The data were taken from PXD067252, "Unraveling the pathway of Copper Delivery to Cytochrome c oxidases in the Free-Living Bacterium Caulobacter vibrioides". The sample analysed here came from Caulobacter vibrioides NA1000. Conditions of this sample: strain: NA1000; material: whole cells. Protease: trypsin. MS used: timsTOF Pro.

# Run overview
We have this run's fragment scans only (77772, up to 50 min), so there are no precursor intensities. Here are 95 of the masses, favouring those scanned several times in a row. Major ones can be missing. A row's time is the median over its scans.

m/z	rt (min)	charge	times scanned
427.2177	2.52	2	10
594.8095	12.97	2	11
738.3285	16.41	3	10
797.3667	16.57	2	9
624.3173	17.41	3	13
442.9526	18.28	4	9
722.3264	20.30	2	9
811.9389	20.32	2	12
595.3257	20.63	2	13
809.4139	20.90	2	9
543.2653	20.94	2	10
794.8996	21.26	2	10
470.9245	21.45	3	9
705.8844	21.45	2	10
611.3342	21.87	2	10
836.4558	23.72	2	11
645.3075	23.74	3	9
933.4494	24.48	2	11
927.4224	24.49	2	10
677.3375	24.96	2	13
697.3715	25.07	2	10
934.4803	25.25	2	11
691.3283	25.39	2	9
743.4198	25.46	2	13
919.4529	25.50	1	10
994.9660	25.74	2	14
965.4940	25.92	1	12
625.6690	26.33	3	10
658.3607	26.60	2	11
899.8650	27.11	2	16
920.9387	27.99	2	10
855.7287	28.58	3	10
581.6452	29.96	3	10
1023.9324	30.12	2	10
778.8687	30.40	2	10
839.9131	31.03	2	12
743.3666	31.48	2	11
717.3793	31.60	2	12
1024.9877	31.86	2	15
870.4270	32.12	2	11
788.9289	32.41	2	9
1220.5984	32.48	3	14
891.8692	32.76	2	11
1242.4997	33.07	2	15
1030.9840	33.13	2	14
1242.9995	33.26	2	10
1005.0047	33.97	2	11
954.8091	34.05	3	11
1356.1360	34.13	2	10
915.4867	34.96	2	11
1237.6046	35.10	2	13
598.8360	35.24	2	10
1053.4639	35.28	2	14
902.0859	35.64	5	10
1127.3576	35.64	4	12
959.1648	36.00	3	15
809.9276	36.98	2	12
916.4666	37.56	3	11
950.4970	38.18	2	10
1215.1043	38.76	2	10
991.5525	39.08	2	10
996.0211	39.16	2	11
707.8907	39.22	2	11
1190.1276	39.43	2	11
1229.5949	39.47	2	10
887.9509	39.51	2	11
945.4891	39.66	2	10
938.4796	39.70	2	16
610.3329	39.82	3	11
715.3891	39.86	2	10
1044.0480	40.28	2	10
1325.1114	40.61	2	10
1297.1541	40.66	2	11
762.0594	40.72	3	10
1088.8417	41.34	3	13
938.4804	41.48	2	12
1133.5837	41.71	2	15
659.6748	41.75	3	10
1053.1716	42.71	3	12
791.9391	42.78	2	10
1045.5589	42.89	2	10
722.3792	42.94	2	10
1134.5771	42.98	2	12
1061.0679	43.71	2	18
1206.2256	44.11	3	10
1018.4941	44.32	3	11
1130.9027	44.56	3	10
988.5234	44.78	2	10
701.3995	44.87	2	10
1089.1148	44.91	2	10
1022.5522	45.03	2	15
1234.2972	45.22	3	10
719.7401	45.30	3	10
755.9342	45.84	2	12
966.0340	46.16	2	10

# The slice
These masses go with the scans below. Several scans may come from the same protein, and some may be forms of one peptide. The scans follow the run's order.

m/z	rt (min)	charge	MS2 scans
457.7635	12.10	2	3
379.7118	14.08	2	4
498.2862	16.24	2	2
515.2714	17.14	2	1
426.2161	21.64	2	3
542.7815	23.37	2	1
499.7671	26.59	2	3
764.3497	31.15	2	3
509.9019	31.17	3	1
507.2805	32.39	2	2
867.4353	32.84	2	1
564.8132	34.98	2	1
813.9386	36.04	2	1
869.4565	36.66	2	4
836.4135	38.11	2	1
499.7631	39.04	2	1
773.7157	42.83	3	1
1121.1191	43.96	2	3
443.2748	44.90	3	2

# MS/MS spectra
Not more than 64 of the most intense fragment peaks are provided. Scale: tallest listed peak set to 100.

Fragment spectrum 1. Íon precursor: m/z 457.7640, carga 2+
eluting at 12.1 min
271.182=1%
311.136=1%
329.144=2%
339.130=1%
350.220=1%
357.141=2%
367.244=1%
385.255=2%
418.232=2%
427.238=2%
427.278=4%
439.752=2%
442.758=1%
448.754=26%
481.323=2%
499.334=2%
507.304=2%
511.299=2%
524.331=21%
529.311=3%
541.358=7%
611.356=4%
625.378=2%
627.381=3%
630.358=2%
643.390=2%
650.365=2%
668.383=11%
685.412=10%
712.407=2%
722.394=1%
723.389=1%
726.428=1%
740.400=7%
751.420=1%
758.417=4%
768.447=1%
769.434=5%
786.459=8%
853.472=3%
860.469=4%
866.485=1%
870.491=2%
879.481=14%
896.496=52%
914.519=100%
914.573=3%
Assignments: 541.358 is y_4; 271.182 is y_4²⁺; 685.412 is y_6; 786.459 is y_7; 740.400 is b_7; 427.278 is y_3-NH3; 524.331 is y_4-NH3; 668.383 is y_6-NH3; 768.447 is y_7-H2O; 769.434 is y_7-NH3; 357.141 is b_4-NH3; 722.394 is b_7-H2O; 712.407 is a_7; 448.754 is prec-H2O²⁺; 914.519 is prec; 367.244 is internal PIR
Proposed sequence: QTGSPIRR
Conf.: 99%
Protein: Large ribosomal subunit protein uL30 (rpmD, B8H4F2)

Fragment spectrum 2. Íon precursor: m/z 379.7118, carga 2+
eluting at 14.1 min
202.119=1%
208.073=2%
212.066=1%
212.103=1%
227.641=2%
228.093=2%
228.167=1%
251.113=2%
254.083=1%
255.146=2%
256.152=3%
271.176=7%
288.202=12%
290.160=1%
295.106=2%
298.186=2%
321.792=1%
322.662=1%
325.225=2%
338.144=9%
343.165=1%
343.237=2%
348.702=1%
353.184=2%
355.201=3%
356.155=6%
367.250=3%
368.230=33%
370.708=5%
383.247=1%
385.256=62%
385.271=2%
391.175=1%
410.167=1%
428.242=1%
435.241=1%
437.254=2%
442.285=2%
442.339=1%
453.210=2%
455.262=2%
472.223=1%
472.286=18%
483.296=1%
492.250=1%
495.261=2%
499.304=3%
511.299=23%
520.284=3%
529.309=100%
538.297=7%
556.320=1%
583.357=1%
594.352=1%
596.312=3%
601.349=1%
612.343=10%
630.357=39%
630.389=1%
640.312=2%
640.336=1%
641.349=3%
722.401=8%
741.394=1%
Relative to scan 1, the neutral mass is about 156.10 Da lighter. Moved by the same mass: scan 1's y_4 to 385.256 (y_3 here), y_6 to 529.309 (y_5 here), y_7 to 630.357 (y_6 here).
Assignments: 288.202 is y_2; 385.256 is y_3; 472.286 is y_4; 529.309 is y_5; 630.357 is y_6; 271.176 is y_2-NH3; 368.230 is y_3-NH3; 455.262 is y_4-NH3; 227.641 is y_4-H2O²⁺; 511.299 is y_5-H2O; 256.152 is y_5-H2O²⁺; 612.343 is y_6-H2O; 212.103 is b_2-H2O; 356.155 is b_4-H2O; 453.210 is b_5-H2O; 202.119 is a_2; 370.708 is prec-H2O²⁺; 355.201 is internal GSPI
Proposed sequence: QTGSPIR
Conf.: 99%
Protein: Large ribosomal subunit protein uL30 (rpmD, B8H4F2)

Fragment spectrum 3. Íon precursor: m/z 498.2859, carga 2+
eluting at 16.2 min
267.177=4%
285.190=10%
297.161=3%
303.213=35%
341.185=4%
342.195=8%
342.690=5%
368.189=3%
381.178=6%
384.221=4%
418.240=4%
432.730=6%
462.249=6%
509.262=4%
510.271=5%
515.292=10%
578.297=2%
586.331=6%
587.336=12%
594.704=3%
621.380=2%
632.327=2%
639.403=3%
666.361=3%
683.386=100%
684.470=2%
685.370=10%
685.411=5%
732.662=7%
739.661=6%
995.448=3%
Assignments: 303.213 is y_2; 418.240 is y_3; 515.292 is y_4; 586.331 is y_5; 683.386 is y_6; 342.195 is y_6²⁺; 666.361 is y_6-NH3; 381.178 is internal PAPD
Proposed sequence: AGAIPAPDKR
Conf.: 99%
Protein: L,D-transpeptidase LdtX (ldtX, A0A0H3CG77)

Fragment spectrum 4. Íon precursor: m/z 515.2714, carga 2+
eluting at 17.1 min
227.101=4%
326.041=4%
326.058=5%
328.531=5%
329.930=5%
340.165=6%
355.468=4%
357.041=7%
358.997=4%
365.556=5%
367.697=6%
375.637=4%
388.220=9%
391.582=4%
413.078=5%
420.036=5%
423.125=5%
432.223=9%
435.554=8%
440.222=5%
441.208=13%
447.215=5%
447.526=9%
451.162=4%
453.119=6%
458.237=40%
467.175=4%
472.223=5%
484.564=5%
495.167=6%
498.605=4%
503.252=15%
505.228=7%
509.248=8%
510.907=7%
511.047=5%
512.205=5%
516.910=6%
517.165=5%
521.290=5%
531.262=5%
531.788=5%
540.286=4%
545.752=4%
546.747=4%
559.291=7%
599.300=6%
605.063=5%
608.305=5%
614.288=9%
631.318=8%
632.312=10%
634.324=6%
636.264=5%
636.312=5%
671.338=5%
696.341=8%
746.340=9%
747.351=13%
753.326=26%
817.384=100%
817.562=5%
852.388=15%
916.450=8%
Assignments: 432.223 is y_4; 503.252 is y_5; 631.318 is y_6; 746.340 is y_7; 817.384 is y_8; 916.450 is y_9; 614.288 is y_6-NH3
Proposed sequence: LVADQADAAR
Conf.: 99%
Protein: Death on curing toxin protein doc (doc, A0A0H3CDD2)

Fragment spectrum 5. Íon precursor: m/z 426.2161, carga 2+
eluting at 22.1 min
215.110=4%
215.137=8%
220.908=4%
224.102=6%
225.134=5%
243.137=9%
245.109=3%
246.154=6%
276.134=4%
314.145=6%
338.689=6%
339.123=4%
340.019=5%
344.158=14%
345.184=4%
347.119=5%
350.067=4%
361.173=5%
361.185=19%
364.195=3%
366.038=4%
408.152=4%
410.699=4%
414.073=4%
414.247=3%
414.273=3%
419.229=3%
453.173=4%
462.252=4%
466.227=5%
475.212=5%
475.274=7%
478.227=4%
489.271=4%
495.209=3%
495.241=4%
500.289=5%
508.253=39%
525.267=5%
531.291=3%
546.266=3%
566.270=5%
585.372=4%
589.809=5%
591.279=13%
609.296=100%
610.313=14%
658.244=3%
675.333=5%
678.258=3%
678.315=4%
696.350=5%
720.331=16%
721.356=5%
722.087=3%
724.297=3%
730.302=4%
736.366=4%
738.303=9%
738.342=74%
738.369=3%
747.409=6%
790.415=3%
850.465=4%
Assignments: 361.185 is y_3; 508.253 is y_4; 609.296 is y_5; 738.342 is y_6; 243.137 is b_2; 344.158 is y_3-NH3; 591.279 is y_5-H2O; 720.331 is y_6-H2O; 215.137 is a_2
Proposed sequence: LETFGER
Conf.: 99%
Protein: Cyclic di-GMP effector protein PopA (popA, A0A0H3C8I4)

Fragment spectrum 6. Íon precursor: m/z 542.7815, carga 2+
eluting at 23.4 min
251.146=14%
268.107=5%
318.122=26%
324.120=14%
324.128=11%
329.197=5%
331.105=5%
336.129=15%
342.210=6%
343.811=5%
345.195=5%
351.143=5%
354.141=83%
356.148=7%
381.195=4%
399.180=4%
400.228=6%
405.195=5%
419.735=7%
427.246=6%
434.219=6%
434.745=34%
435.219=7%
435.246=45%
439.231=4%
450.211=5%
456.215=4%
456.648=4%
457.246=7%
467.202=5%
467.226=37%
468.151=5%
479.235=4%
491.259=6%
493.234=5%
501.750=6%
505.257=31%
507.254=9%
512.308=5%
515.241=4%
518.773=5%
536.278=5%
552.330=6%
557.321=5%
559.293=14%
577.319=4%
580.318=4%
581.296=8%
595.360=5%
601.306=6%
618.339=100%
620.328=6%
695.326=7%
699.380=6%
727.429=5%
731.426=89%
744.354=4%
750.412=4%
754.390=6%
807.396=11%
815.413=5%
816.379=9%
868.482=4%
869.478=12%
Assignments: 434.219 is y_3; 505.257 is y_4; 618.339 is y_5; 731.426 is y_6; 868.482 is y_7; 434.745 is y_7²⁺; 354.141 is b_3; 467.226 is b_4; 580.318 is b_5; 750.412 is b_7; 318.122 is y_2-NH3; 601.306 is y_5-NH3; 336.129 is b_3-H2O; 439.231 is a_4
Proposed sequence: SEHLLAVC[Carbamidomethyl]R
Conf.: 99%
Protein: WbqC-like family protein (CCNA_02951, A0A0H3CBX5)

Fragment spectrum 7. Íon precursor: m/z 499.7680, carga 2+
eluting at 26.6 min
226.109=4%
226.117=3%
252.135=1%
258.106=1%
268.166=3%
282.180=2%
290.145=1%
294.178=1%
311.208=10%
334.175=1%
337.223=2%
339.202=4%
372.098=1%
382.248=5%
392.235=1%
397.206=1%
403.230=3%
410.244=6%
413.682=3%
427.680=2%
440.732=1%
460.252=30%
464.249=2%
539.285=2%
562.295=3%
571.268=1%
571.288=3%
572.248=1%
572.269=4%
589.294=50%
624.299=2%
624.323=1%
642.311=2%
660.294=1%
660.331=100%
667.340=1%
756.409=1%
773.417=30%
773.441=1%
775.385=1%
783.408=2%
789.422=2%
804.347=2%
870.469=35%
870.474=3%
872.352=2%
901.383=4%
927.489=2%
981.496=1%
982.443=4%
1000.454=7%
Assignments: 290.145 is y_2; 403.230 is y_3; 460.252 is y_4; 589.294 is y_5; 660.331 is y_6; 773.417 is y_7; 870.469 is y_8; 927.489 is y_9; 464.249 is y_9²⁺; 226.117 is b_3; 339.202 is b_4; 410.244 is b_5; 539.285 is b_6; 571.288 is y_5-H2O; 572.269 is y_5-NH3; 311.208 is a_4; 382.248 is a_5; 268.166 is internal GPL; 282.180 is internal PLA
Proposed sequence: AGPLAEGLDR
Conf.: 99%
Protein: Cyclic di-GMP effector protein PopA (popA, A0A0H3C8I4)

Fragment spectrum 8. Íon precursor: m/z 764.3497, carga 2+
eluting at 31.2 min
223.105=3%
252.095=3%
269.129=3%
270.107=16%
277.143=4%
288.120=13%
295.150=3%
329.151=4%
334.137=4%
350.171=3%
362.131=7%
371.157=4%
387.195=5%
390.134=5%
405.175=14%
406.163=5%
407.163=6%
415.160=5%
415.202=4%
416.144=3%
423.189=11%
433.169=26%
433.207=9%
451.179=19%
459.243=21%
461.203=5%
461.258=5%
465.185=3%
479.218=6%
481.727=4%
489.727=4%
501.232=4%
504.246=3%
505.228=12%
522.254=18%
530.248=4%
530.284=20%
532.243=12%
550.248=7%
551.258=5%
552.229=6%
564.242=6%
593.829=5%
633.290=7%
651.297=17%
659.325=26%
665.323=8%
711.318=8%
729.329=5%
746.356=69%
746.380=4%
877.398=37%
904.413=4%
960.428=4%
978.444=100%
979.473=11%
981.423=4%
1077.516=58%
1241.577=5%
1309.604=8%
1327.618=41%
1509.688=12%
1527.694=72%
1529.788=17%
Assignments: 459.243 is y_3; 530.284 is y_4; 659.325 is y_5; 746.356 is y_6; 877.398 is y_7; 978.444 is y_8; 489.727 is y_8²⁺; 1077.516 is y_9; 1327.618 is y_11; 288.120 is b_3; 451.179 is b_4; 550.248 is b_5; 651.297 is b_6; 295.150 is y_2-NH3; 729.329 is y_6-NH3; 960.428 is y_8-H2O; 530.248 is y_9-H2O²⁺; 1309.604 is y_11-H2O; 270.107 is b_3-H2O; 433.169 is b_4-H2O; 532.243 is b_5-H2O; 633.290 is b_6-H2O; 423.189 is a_4; 522.254 is a_5; 1527.694 is prec; 350.171 is internal SYV
Proposed sequence: AESYVTMSEAFHR
Conf.: 99%
Protein: Cyclic di-GMP effector protein PopA (popA, A0A0H3C8I4)

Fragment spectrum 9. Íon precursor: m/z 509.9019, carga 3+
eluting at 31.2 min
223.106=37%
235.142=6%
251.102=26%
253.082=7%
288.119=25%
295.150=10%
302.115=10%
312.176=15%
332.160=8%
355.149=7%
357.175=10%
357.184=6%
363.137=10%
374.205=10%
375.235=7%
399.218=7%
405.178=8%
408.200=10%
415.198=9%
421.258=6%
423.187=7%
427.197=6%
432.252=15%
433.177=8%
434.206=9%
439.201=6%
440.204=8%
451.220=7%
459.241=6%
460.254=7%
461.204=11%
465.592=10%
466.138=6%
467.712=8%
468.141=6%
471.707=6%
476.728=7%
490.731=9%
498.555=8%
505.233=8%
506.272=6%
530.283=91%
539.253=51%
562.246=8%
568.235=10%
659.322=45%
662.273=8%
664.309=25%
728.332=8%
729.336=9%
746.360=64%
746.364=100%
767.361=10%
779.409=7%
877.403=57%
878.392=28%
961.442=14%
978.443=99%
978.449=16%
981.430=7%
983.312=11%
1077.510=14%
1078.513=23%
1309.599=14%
The same neutral mass as scan 8, at another charge and at about the same time. Recurring here: scan 8's b_3, y_3, y_4, y_5, y_6, y_7, y_8 and y_9.
Assignments: 312.176 is y_2; 459.241 is y_3; 530.283 is y_4; 659.322 is y_5; 746.360 is y_6; 877.403 is y_7; 439.201 is y_7²⁺; 978.449 is y_8; 1077.510 is y_9; 539.253 is y_9²⁺; 664.309 is y_11²⁺; 288.119 is b_3; 295.150 is y_2-NH3; 729.336 is y_6-NH3; 1309.599 is y_11-H2O; 433.177 is b_4-H2O; 223.106 is internal SY-CO; 251.102 is internal SY; 332.160 is internal VTM; 451.220 is internal SYVT
Proposed sequence: AESYVTMSEAFHR
Conf.: 99%
Protein: Cyclic di-GMP effector protein PopA (popA, A0A0H3C8I4)

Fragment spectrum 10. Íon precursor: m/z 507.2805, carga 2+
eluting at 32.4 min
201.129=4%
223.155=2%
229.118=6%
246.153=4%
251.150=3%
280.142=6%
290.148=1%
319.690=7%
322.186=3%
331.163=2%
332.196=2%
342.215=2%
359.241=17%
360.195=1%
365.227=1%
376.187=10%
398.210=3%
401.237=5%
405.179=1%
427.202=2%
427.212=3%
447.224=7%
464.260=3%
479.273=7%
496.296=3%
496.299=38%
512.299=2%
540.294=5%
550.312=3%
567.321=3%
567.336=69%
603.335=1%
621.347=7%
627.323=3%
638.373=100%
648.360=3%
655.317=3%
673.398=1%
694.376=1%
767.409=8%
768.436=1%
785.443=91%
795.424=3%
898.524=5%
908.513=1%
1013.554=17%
Assignments: 246.153 is y_2; 359.241 is y_3; 496.299 is y_4; 567.336 is y_5; 638.373 is y_6; 319.690 is y_6²⁺; 785.443 is y_7; 898.524 is y_8; 229.118 is b_2; 376.187 is b_3; 447.224 is b_4; 655.317 is b_6; 342.215 is y_3-NH3; 479.273 is y_4-NH3; 550.312 is y_5-NH3; 621.347 is y_6-NH3; 627.323 is a_6; 1013.554 is prec; 223.155 is internal HL-CO; 251.150 is internal HL; 280.142 is internal AAH; 290.148 is internal FAA; 322.186 is internal AHL; 332.196 is internal LFA; 427.212 is internal FAAH
Proposed sequence: DLFAAHLAR
Conf.: 99%
Protein: Cyclic di-GMP effector protein PopA (popA, A0A0H3C8I4)

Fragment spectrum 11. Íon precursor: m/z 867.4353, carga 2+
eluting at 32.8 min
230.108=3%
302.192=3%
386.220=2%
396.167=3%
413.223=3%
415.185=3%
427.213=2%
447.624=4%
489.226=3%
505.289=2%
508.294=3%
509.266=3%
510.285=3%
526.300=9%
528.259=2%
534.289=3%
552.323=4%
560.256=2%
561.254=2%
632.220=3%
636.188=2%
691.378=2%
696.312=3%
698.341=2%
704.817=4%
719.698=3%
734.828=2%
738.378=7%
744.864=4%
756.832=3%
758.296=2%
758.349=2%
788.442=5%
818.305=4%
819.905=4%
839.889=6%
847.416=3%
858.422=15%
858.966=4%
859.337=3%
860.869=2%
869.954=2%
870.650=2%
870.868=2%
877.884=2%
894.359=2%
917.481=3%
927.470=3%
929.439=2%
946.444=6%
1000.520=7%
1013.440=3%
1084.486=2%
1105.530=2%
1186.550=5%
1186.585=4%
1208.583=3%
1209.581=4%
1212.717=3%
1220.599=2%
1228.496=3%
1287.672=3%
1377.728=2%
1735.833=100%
Assignments: 526.300 is y_5; 788.442 is y_7; 1000.520 is y_9; 946.444 is b_7; 1208.583 is b_9; 509.266 is y_5-NH3; 744.864 is y_12-NH3²⁺; 560.256 is b_4-H2O; 929.439 is b_7-NH3; 858.422 is prec-H2O²⁺; 1209.581 is b_9 iso1
Proposed sequence: EVWYRPDVYPQGPK
Conf.: 60%
Protein: L,D-transpeptidase LdtX (ldtX, A0A0H3CG77), if the peptide is right

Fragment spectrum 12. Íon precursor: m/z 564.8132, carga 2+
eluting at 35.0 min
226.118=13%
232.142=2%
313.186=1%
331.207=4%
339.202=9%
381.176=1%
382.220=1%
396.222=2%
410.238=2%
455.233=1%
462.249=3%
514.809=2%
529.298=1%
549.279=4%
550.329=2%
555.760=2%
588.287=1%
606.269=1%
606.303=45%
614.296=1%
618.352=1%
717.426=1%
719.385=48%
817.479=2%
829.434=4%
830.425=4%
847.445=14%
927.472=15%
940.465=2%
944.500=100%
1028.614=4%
Assignments: 232.142 is y_2; 331.207 is y_3; 462.249 is y_4; 549.279 is y_5; 606.303 is y_6; 719.385 is y_7; 847.445 is y_8; 944.500 is y_9; 529.298 is y_10²⁺; 410.238 is b_4; 588.287 is y_6-H2O; 829.434 is y_8-H2O; 830.425 is y_8-NH3; 927.472 is y_9-NH3; 226.118 is internal PQ; 339.202 is internal IPQ; 396.222 is internal PQIG; 614.296 is internal PQIGSM
Proposed sequence: AIPQIGSMVGR
Conf.: 99%
Protein: Cyclic di-GMP effector protein PopA (popA, A0A0H3C8I4)

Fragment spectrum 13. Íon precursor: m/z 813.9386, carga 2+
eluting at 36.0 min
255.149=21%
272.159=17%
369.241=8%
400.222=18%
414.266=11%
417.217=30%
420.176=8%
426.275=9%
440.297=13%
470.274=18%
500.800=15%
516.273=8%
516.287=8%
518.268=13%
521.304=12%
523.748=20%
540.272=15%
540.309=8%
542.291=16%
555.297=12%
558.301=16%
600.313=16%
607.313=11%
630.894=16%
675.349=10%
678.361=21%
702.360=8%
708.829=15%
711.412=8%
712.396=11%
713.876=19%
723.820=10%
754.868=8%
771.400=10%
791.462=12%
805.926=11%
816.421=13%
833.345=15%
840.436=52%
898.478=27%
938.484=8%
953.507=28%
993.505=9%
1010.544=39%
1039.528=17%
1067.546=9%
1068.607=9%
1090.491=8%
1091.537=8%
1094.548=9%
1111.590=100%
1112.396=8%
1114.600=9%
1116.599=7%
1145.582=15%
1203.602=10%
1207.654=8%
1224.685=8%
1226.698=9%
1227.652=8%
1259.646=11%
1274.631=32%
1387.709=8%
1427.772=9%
Assignments: 840.436 is y_7; 953.507 is y_8; 1010.544 is y_9; 1111.590 is y_10; 1224.685 is y_11; 678.361 is y_12²⁺; 713.876 is y_13²⁺; 272.159 is b_3; 516.287 is b_5; 993.505 is y_9-NH3; 1094.548 is y_10-NH3; 1207.654 is y_11-NH3; 898.478 is b_9-H2O; 400.222 is internal GLQT; 417.217 is internal TAML
Proposed sequence: VTAMLTGIEGLQTHR
Conf.: 99%
Protein: LytR/AlgR-family transcriptional regulator (CCNA_03131, A0A0H3CCC8)

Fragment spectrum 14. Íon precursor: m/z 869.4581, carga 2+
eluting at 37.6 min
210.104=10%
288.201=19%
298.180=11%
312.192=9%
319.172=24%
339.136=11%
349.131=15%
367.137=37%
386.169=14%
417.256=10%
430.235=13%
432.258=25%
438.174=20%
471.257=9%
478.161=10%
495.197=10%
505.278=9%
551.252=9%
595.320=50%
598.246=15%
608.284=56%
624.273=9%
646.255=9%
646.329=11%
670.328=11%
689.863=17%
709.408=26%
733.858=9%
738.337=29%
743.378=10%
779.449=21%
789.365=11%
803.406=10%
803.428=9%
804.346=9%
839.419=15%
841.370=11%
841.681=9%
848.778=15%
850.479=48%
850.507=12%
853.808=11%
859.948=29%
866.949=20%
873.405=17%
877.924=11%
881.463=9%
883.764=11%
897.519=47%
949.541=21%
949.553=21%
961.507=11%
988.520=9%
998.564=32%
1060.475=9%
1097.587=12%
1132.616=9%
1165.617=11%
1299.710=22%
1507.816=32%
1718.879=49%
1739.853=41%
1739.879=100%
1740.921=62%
Assignments: 319.172 is y_3; 432.258 is y_4; 595.320 is y_5; 779.449 is y_7; 850.479 is y_8; 949.541 is y_9; 430.235 is b_5; 789.365 is b_9; 646.329 is y_13-NH3²⁺; 689.863 is y_14-NH3²⁺; 670.328 is b_8-H2O
Proposed sequence: AALSSSGNTVAALYLSGR
Conf.: 90%
Protein: DUF885 domain-containing protein (CCNA_03382, A0A0H3CCY9)
Looks chimeric with: DNHAGLMTPAQIAELR/2 at m/z 868.94, with 288.201 is y_2; 367.137 is b_3; 438.174 is b_4; 495.197 is b_5; 897.519 is y_8; 998.564 is y_9; 1299.710 is y_12

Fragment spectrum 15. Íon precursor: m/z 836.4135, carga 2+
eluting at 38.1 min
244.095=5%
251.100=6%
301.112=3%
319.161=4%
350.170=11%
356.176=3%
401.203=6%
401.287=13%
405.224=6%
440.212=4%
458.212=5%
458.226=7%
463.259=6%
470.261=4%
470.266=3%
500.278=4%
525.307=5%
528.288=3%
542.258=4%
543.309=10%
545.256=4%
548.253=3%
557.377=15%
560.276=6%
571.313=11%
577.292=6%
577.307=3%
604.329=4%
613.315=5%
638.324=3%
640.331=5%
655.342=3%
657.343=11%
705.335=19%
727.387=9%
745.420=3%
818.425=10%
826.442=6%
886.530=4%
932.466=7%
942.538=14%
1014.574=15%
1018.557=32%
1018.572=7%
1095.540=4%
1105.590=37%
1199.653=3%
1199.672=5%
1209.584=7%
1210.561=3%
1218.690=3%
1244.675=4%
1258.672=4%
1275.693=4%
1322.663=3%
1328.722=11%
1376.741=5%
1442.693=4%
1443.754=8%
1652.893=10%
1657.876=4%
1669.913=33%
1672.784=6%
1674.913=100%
Assignments: 405.224 is y_3; 705.335 is y_6; 818.425 is y_7; 932.466 is y_8; 1095.540 is y_9; 1209.584 is y_10; 1322.663 is y_11; 251.100 is b_2; 350.170 is b_3; 463.259 is b_4; 577.292 is b_5; 401.203 is y_7-NH3²⁺; 458.226 is y_8-NH3²⁺; 560.276 is b_5-NH3
Proposed sequence: SYVINYNIGQDMVR
Conf.: 99%
Protein: DUF885 domain-containing protein (CCNA_03382, A0A0H3CCY9)

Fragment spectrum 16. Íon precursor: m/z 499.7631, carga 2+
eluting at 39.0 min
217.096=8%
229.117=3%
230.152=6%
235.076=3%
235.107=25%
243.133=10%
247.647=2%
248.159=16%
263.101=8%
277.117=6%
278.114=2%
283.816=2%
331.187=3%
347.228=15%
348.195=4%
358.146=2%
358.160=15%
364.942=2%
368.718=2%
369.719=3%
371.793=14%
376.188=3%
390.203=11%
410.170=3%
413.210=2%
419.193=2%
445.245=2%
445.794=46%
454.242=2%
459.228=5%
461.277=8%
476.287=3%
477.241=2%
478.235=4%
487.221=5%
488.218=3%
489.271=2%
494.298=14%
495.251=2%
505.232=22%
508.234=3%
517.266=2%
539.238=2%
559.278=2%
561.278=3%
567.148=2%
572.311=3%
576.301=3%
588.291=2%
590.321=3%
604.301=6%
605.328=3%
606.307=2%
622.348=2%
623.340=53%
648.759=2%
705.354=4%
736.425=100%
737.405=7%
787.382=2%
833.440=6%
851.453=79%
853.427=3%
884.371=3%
Assignments: 248.159 is y_2; 347.228 is y_3; 494.298 is y_4; 623.340 is y_5; 736.425 is y_6; 368.718 is y_6²⁺; 851.453 is y_7; 263.101 is b_2; 376.188 is b_3; 505.232 is b_4; 230.152 is y_2-H2O; 476.287 is y_4-H2O; 605.328 is y_5-H2O; 606.307 is y_5-NH3; 833.440 is y_7-H2O; 487.221 is b_4-H2O; 235.107 is a_2; 348.195 is a_3; 229.117 is internal DL; 243.133 is internal LE; 277.117 is internal EF; 358.160 is internal DLE; 390.203 is internal LEF; 489.271 is internal LEFV
Proposed sequence: FDLEFVTK
Conf.: 99%
Protein: DUF885 domain-containing protein (CCNA_03382, A0A0H3CCY9)

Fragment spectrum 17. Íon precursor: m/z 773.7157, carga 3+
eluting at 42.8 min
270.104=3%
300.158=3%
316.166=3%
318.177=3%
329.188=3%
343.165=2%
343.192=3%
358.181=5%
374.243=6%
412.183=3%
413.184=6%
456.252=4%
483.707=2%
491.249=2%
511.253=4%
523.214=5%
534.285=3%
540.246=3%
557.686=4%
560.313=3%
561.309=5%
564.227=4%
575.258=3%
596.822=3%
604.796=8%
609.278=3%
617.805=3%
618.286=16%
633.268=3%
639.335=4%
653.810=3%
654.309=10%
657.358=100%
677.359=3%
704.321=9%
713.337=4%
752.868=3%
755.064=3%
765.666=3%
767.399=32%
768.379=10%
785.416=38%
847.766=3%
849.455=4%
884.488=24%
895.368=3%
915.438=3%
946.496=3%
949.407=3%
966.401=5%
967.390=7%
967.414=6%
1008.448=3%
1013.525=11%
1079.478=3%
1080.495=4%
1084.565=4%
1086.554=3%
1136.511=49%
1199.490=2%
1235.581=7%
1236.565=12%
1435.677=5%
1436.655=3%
Assignments: 374.243 is y_4; 560.313 is y_6; 657.358 is y_7; 329.188 is y_7²⁺; 785.416 is y_8; 884.488 is y_9; 1013.525 is y_10; 1084.565 is y_11; 677.359 is y_14²⁺; 316.166 is b_3; 575.258 is b_5; 704.321 is b_6; 966.401 is b_8; 1079.478 is b_9; 1136.511 is b_10; 1235.581 is b_11; 1435.677 is b_13; 639.335 is y_7-H2O; 767.399 is y_8-H2O; 768.379 is y_8-NH3; 300.158 is internal VAE; 412.183 is internal QPGE; 511.253 is internal PGEGAV; 633.268 is internal PFVC[Carbamidomethyl]E
Proposed sequence: APFVC[Carbamidomethyl]EFDIGVAEVQPGEGAVK
Conf.: 99%
Protein: Cyclic di-GMP effector protein PopA (popA, A0A0H3C8I4)

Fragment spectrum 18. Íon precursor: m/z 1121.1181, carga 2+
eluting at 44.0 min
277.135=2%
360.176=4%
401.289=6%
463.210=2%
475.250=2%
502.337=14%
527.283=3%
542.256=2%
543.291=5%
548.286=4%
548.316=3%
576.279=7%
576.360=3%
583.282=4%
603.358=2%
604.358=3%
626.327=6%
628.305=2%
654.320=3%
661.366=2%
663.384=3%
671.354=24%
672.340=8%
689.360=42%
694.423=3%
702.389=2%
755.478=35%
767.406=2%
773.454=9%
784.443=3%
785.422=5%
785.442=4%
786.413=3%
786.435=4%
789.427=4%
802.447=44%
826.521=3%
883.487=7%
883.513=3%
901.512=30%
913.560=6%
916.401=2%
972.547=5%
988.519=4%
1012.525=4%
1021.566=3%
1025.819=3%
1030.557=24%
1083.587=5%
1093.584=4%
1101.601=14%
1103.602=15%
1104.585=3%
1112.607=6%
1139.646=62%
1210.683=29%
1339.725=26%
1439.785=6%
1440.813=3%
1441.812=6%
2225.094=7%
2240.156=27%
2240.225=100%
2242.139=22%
Assignments: no assignments
Proposed sequence: unidentified
Seems to contain ions of: AQFQTLIVEAPESAPGVTLIR/2 at m/z 1120.62, with 401.289 is y_3; 502.337 is y_4; 576.279 is b_5; 689.360 is b_6; 755.478 is y_7; 802.447 is b_7; 901.512 is b_8; 1030.557 is b_9; 1101.601 is b_10; 1139.646 is y_11; 1210.683 is y_12; 1339.725 is y_13

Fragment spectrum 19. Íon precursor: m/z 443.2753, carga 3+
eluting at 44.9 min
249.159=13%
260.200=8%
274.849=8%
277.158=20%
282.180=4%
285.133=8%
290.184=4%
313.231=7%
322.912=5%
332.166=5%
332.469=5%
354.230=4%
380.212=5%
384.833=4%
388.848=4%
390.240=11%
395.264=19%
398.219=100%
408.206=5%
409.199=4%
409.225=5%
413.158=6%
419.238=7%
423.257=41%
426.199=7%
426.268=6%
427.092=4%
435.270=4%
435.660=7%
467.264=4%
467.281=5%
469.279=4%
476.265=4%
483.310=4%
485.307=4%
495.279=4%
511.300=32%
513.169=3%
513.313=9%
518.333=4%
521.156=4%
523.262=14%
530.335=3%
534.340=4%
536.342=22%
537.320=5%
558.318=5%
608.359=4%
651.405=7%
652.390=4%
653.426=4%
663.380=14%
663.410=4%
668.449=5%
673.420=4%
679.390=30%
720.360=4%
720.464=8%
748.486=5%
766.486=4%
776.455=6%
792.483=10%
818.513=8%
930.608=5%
Assignments: 260.200 is y_2; 423.257 is y_3; 536.342 is y_4; 720.464 is y_6; 930.608 is y_8; 534.340 is y_9²⁺; 398.219 is b_3; 511.300 is b_4; 608.359 is b_5; 679.390 is b_6; 792.483 is b_7; 518.333 is y_4-H2O; 380.212 is b_3-H2O; 483.310 is a_4; 282.180 is internal IPA; 285.133 is internal FH; 390.240 is internal LLY; 395.264 is internal IPAL; 419.238 is internal HIPA
Proposed sequence: LFHIPALLYLK
Conf.: 99%
Protein: Cyclic di-GMP effector protein PopA (popA, A0A0H3C8I4)

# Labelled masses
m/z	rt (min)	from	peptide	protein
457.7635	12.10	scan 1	QTGSPIRR	rpmD
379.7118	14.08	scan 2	QTGSPIR	rpmD
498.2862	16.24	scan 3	AGAIPAPDKR	ldtX
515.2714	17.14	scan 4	LVADQADAAR	doc
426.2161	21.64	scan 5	LETFGER	popA
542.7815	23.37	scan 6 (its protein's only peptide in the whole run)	SEHLLAVC[Carbamidomethyl]R	WbqC-like family protein (A0A0H3CBX5) (rests on one peptide)
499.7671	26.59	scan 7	AGPLAEGLDR	popA
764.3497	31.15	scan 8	AESYVTMSEAFHR	popA
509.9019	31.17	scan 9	AESYVTMSEAFHR	popA
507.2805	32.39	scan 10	DLFAAHLAR	popA
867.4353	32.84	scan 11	EVWYRPDVYPQGPK (uncertain)	ldtX, if the peptide is right
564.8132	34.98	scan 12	AIPQIGSMVGR	popA
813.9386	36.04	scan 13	VTAMLTGIEGLQTHR	LytR/AlgR-family transcriptional regulator (A0A0H3CCC8)
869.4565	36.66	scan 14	AALSSSGNTVAALYLSGR	DUF885 domain-containing protein (A0A0H3CCY9)
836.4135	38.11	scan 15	SYVINYNIGQDMVR	DUF885 domain-containing protein (A0A0H3CCY9)
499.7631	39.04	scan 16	FDLEFVTK	DUF885 domain-containing protein (A0A0H3CCY9)
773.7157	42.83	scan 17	APFVC[Carbamidomethyl]EFDIGVAEVQPGEGAVK	popA
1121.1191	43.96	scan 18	no label	-
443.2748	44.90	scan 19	LFHIPALLYLK	popA

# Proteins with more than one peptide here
- Scans 1 and 2: 2 peptides of Large ribosomal subunit protein uL30 (rpmD, B8H4F2). These scans cover residues 11-18 of its 61 residues.
- Scans 5, 7, 8, 9, 10, 12, 17 and 19: 7 peptides of Cyclic di-GMP effector protein PopA (popA, A0A0H3C8I4). These scans cover residues 17-26, 130-136, 221-244, 299-307, 344-354 and 405-426 of its 441 residues.
- Scans 14, 15 and 16: 3 peptides of DUF885 domain-containing protein (CCNA_03382, A0A0H3CCY9). These scans cover residues 209-216, 338-355 and 388-401 of its 433 residues.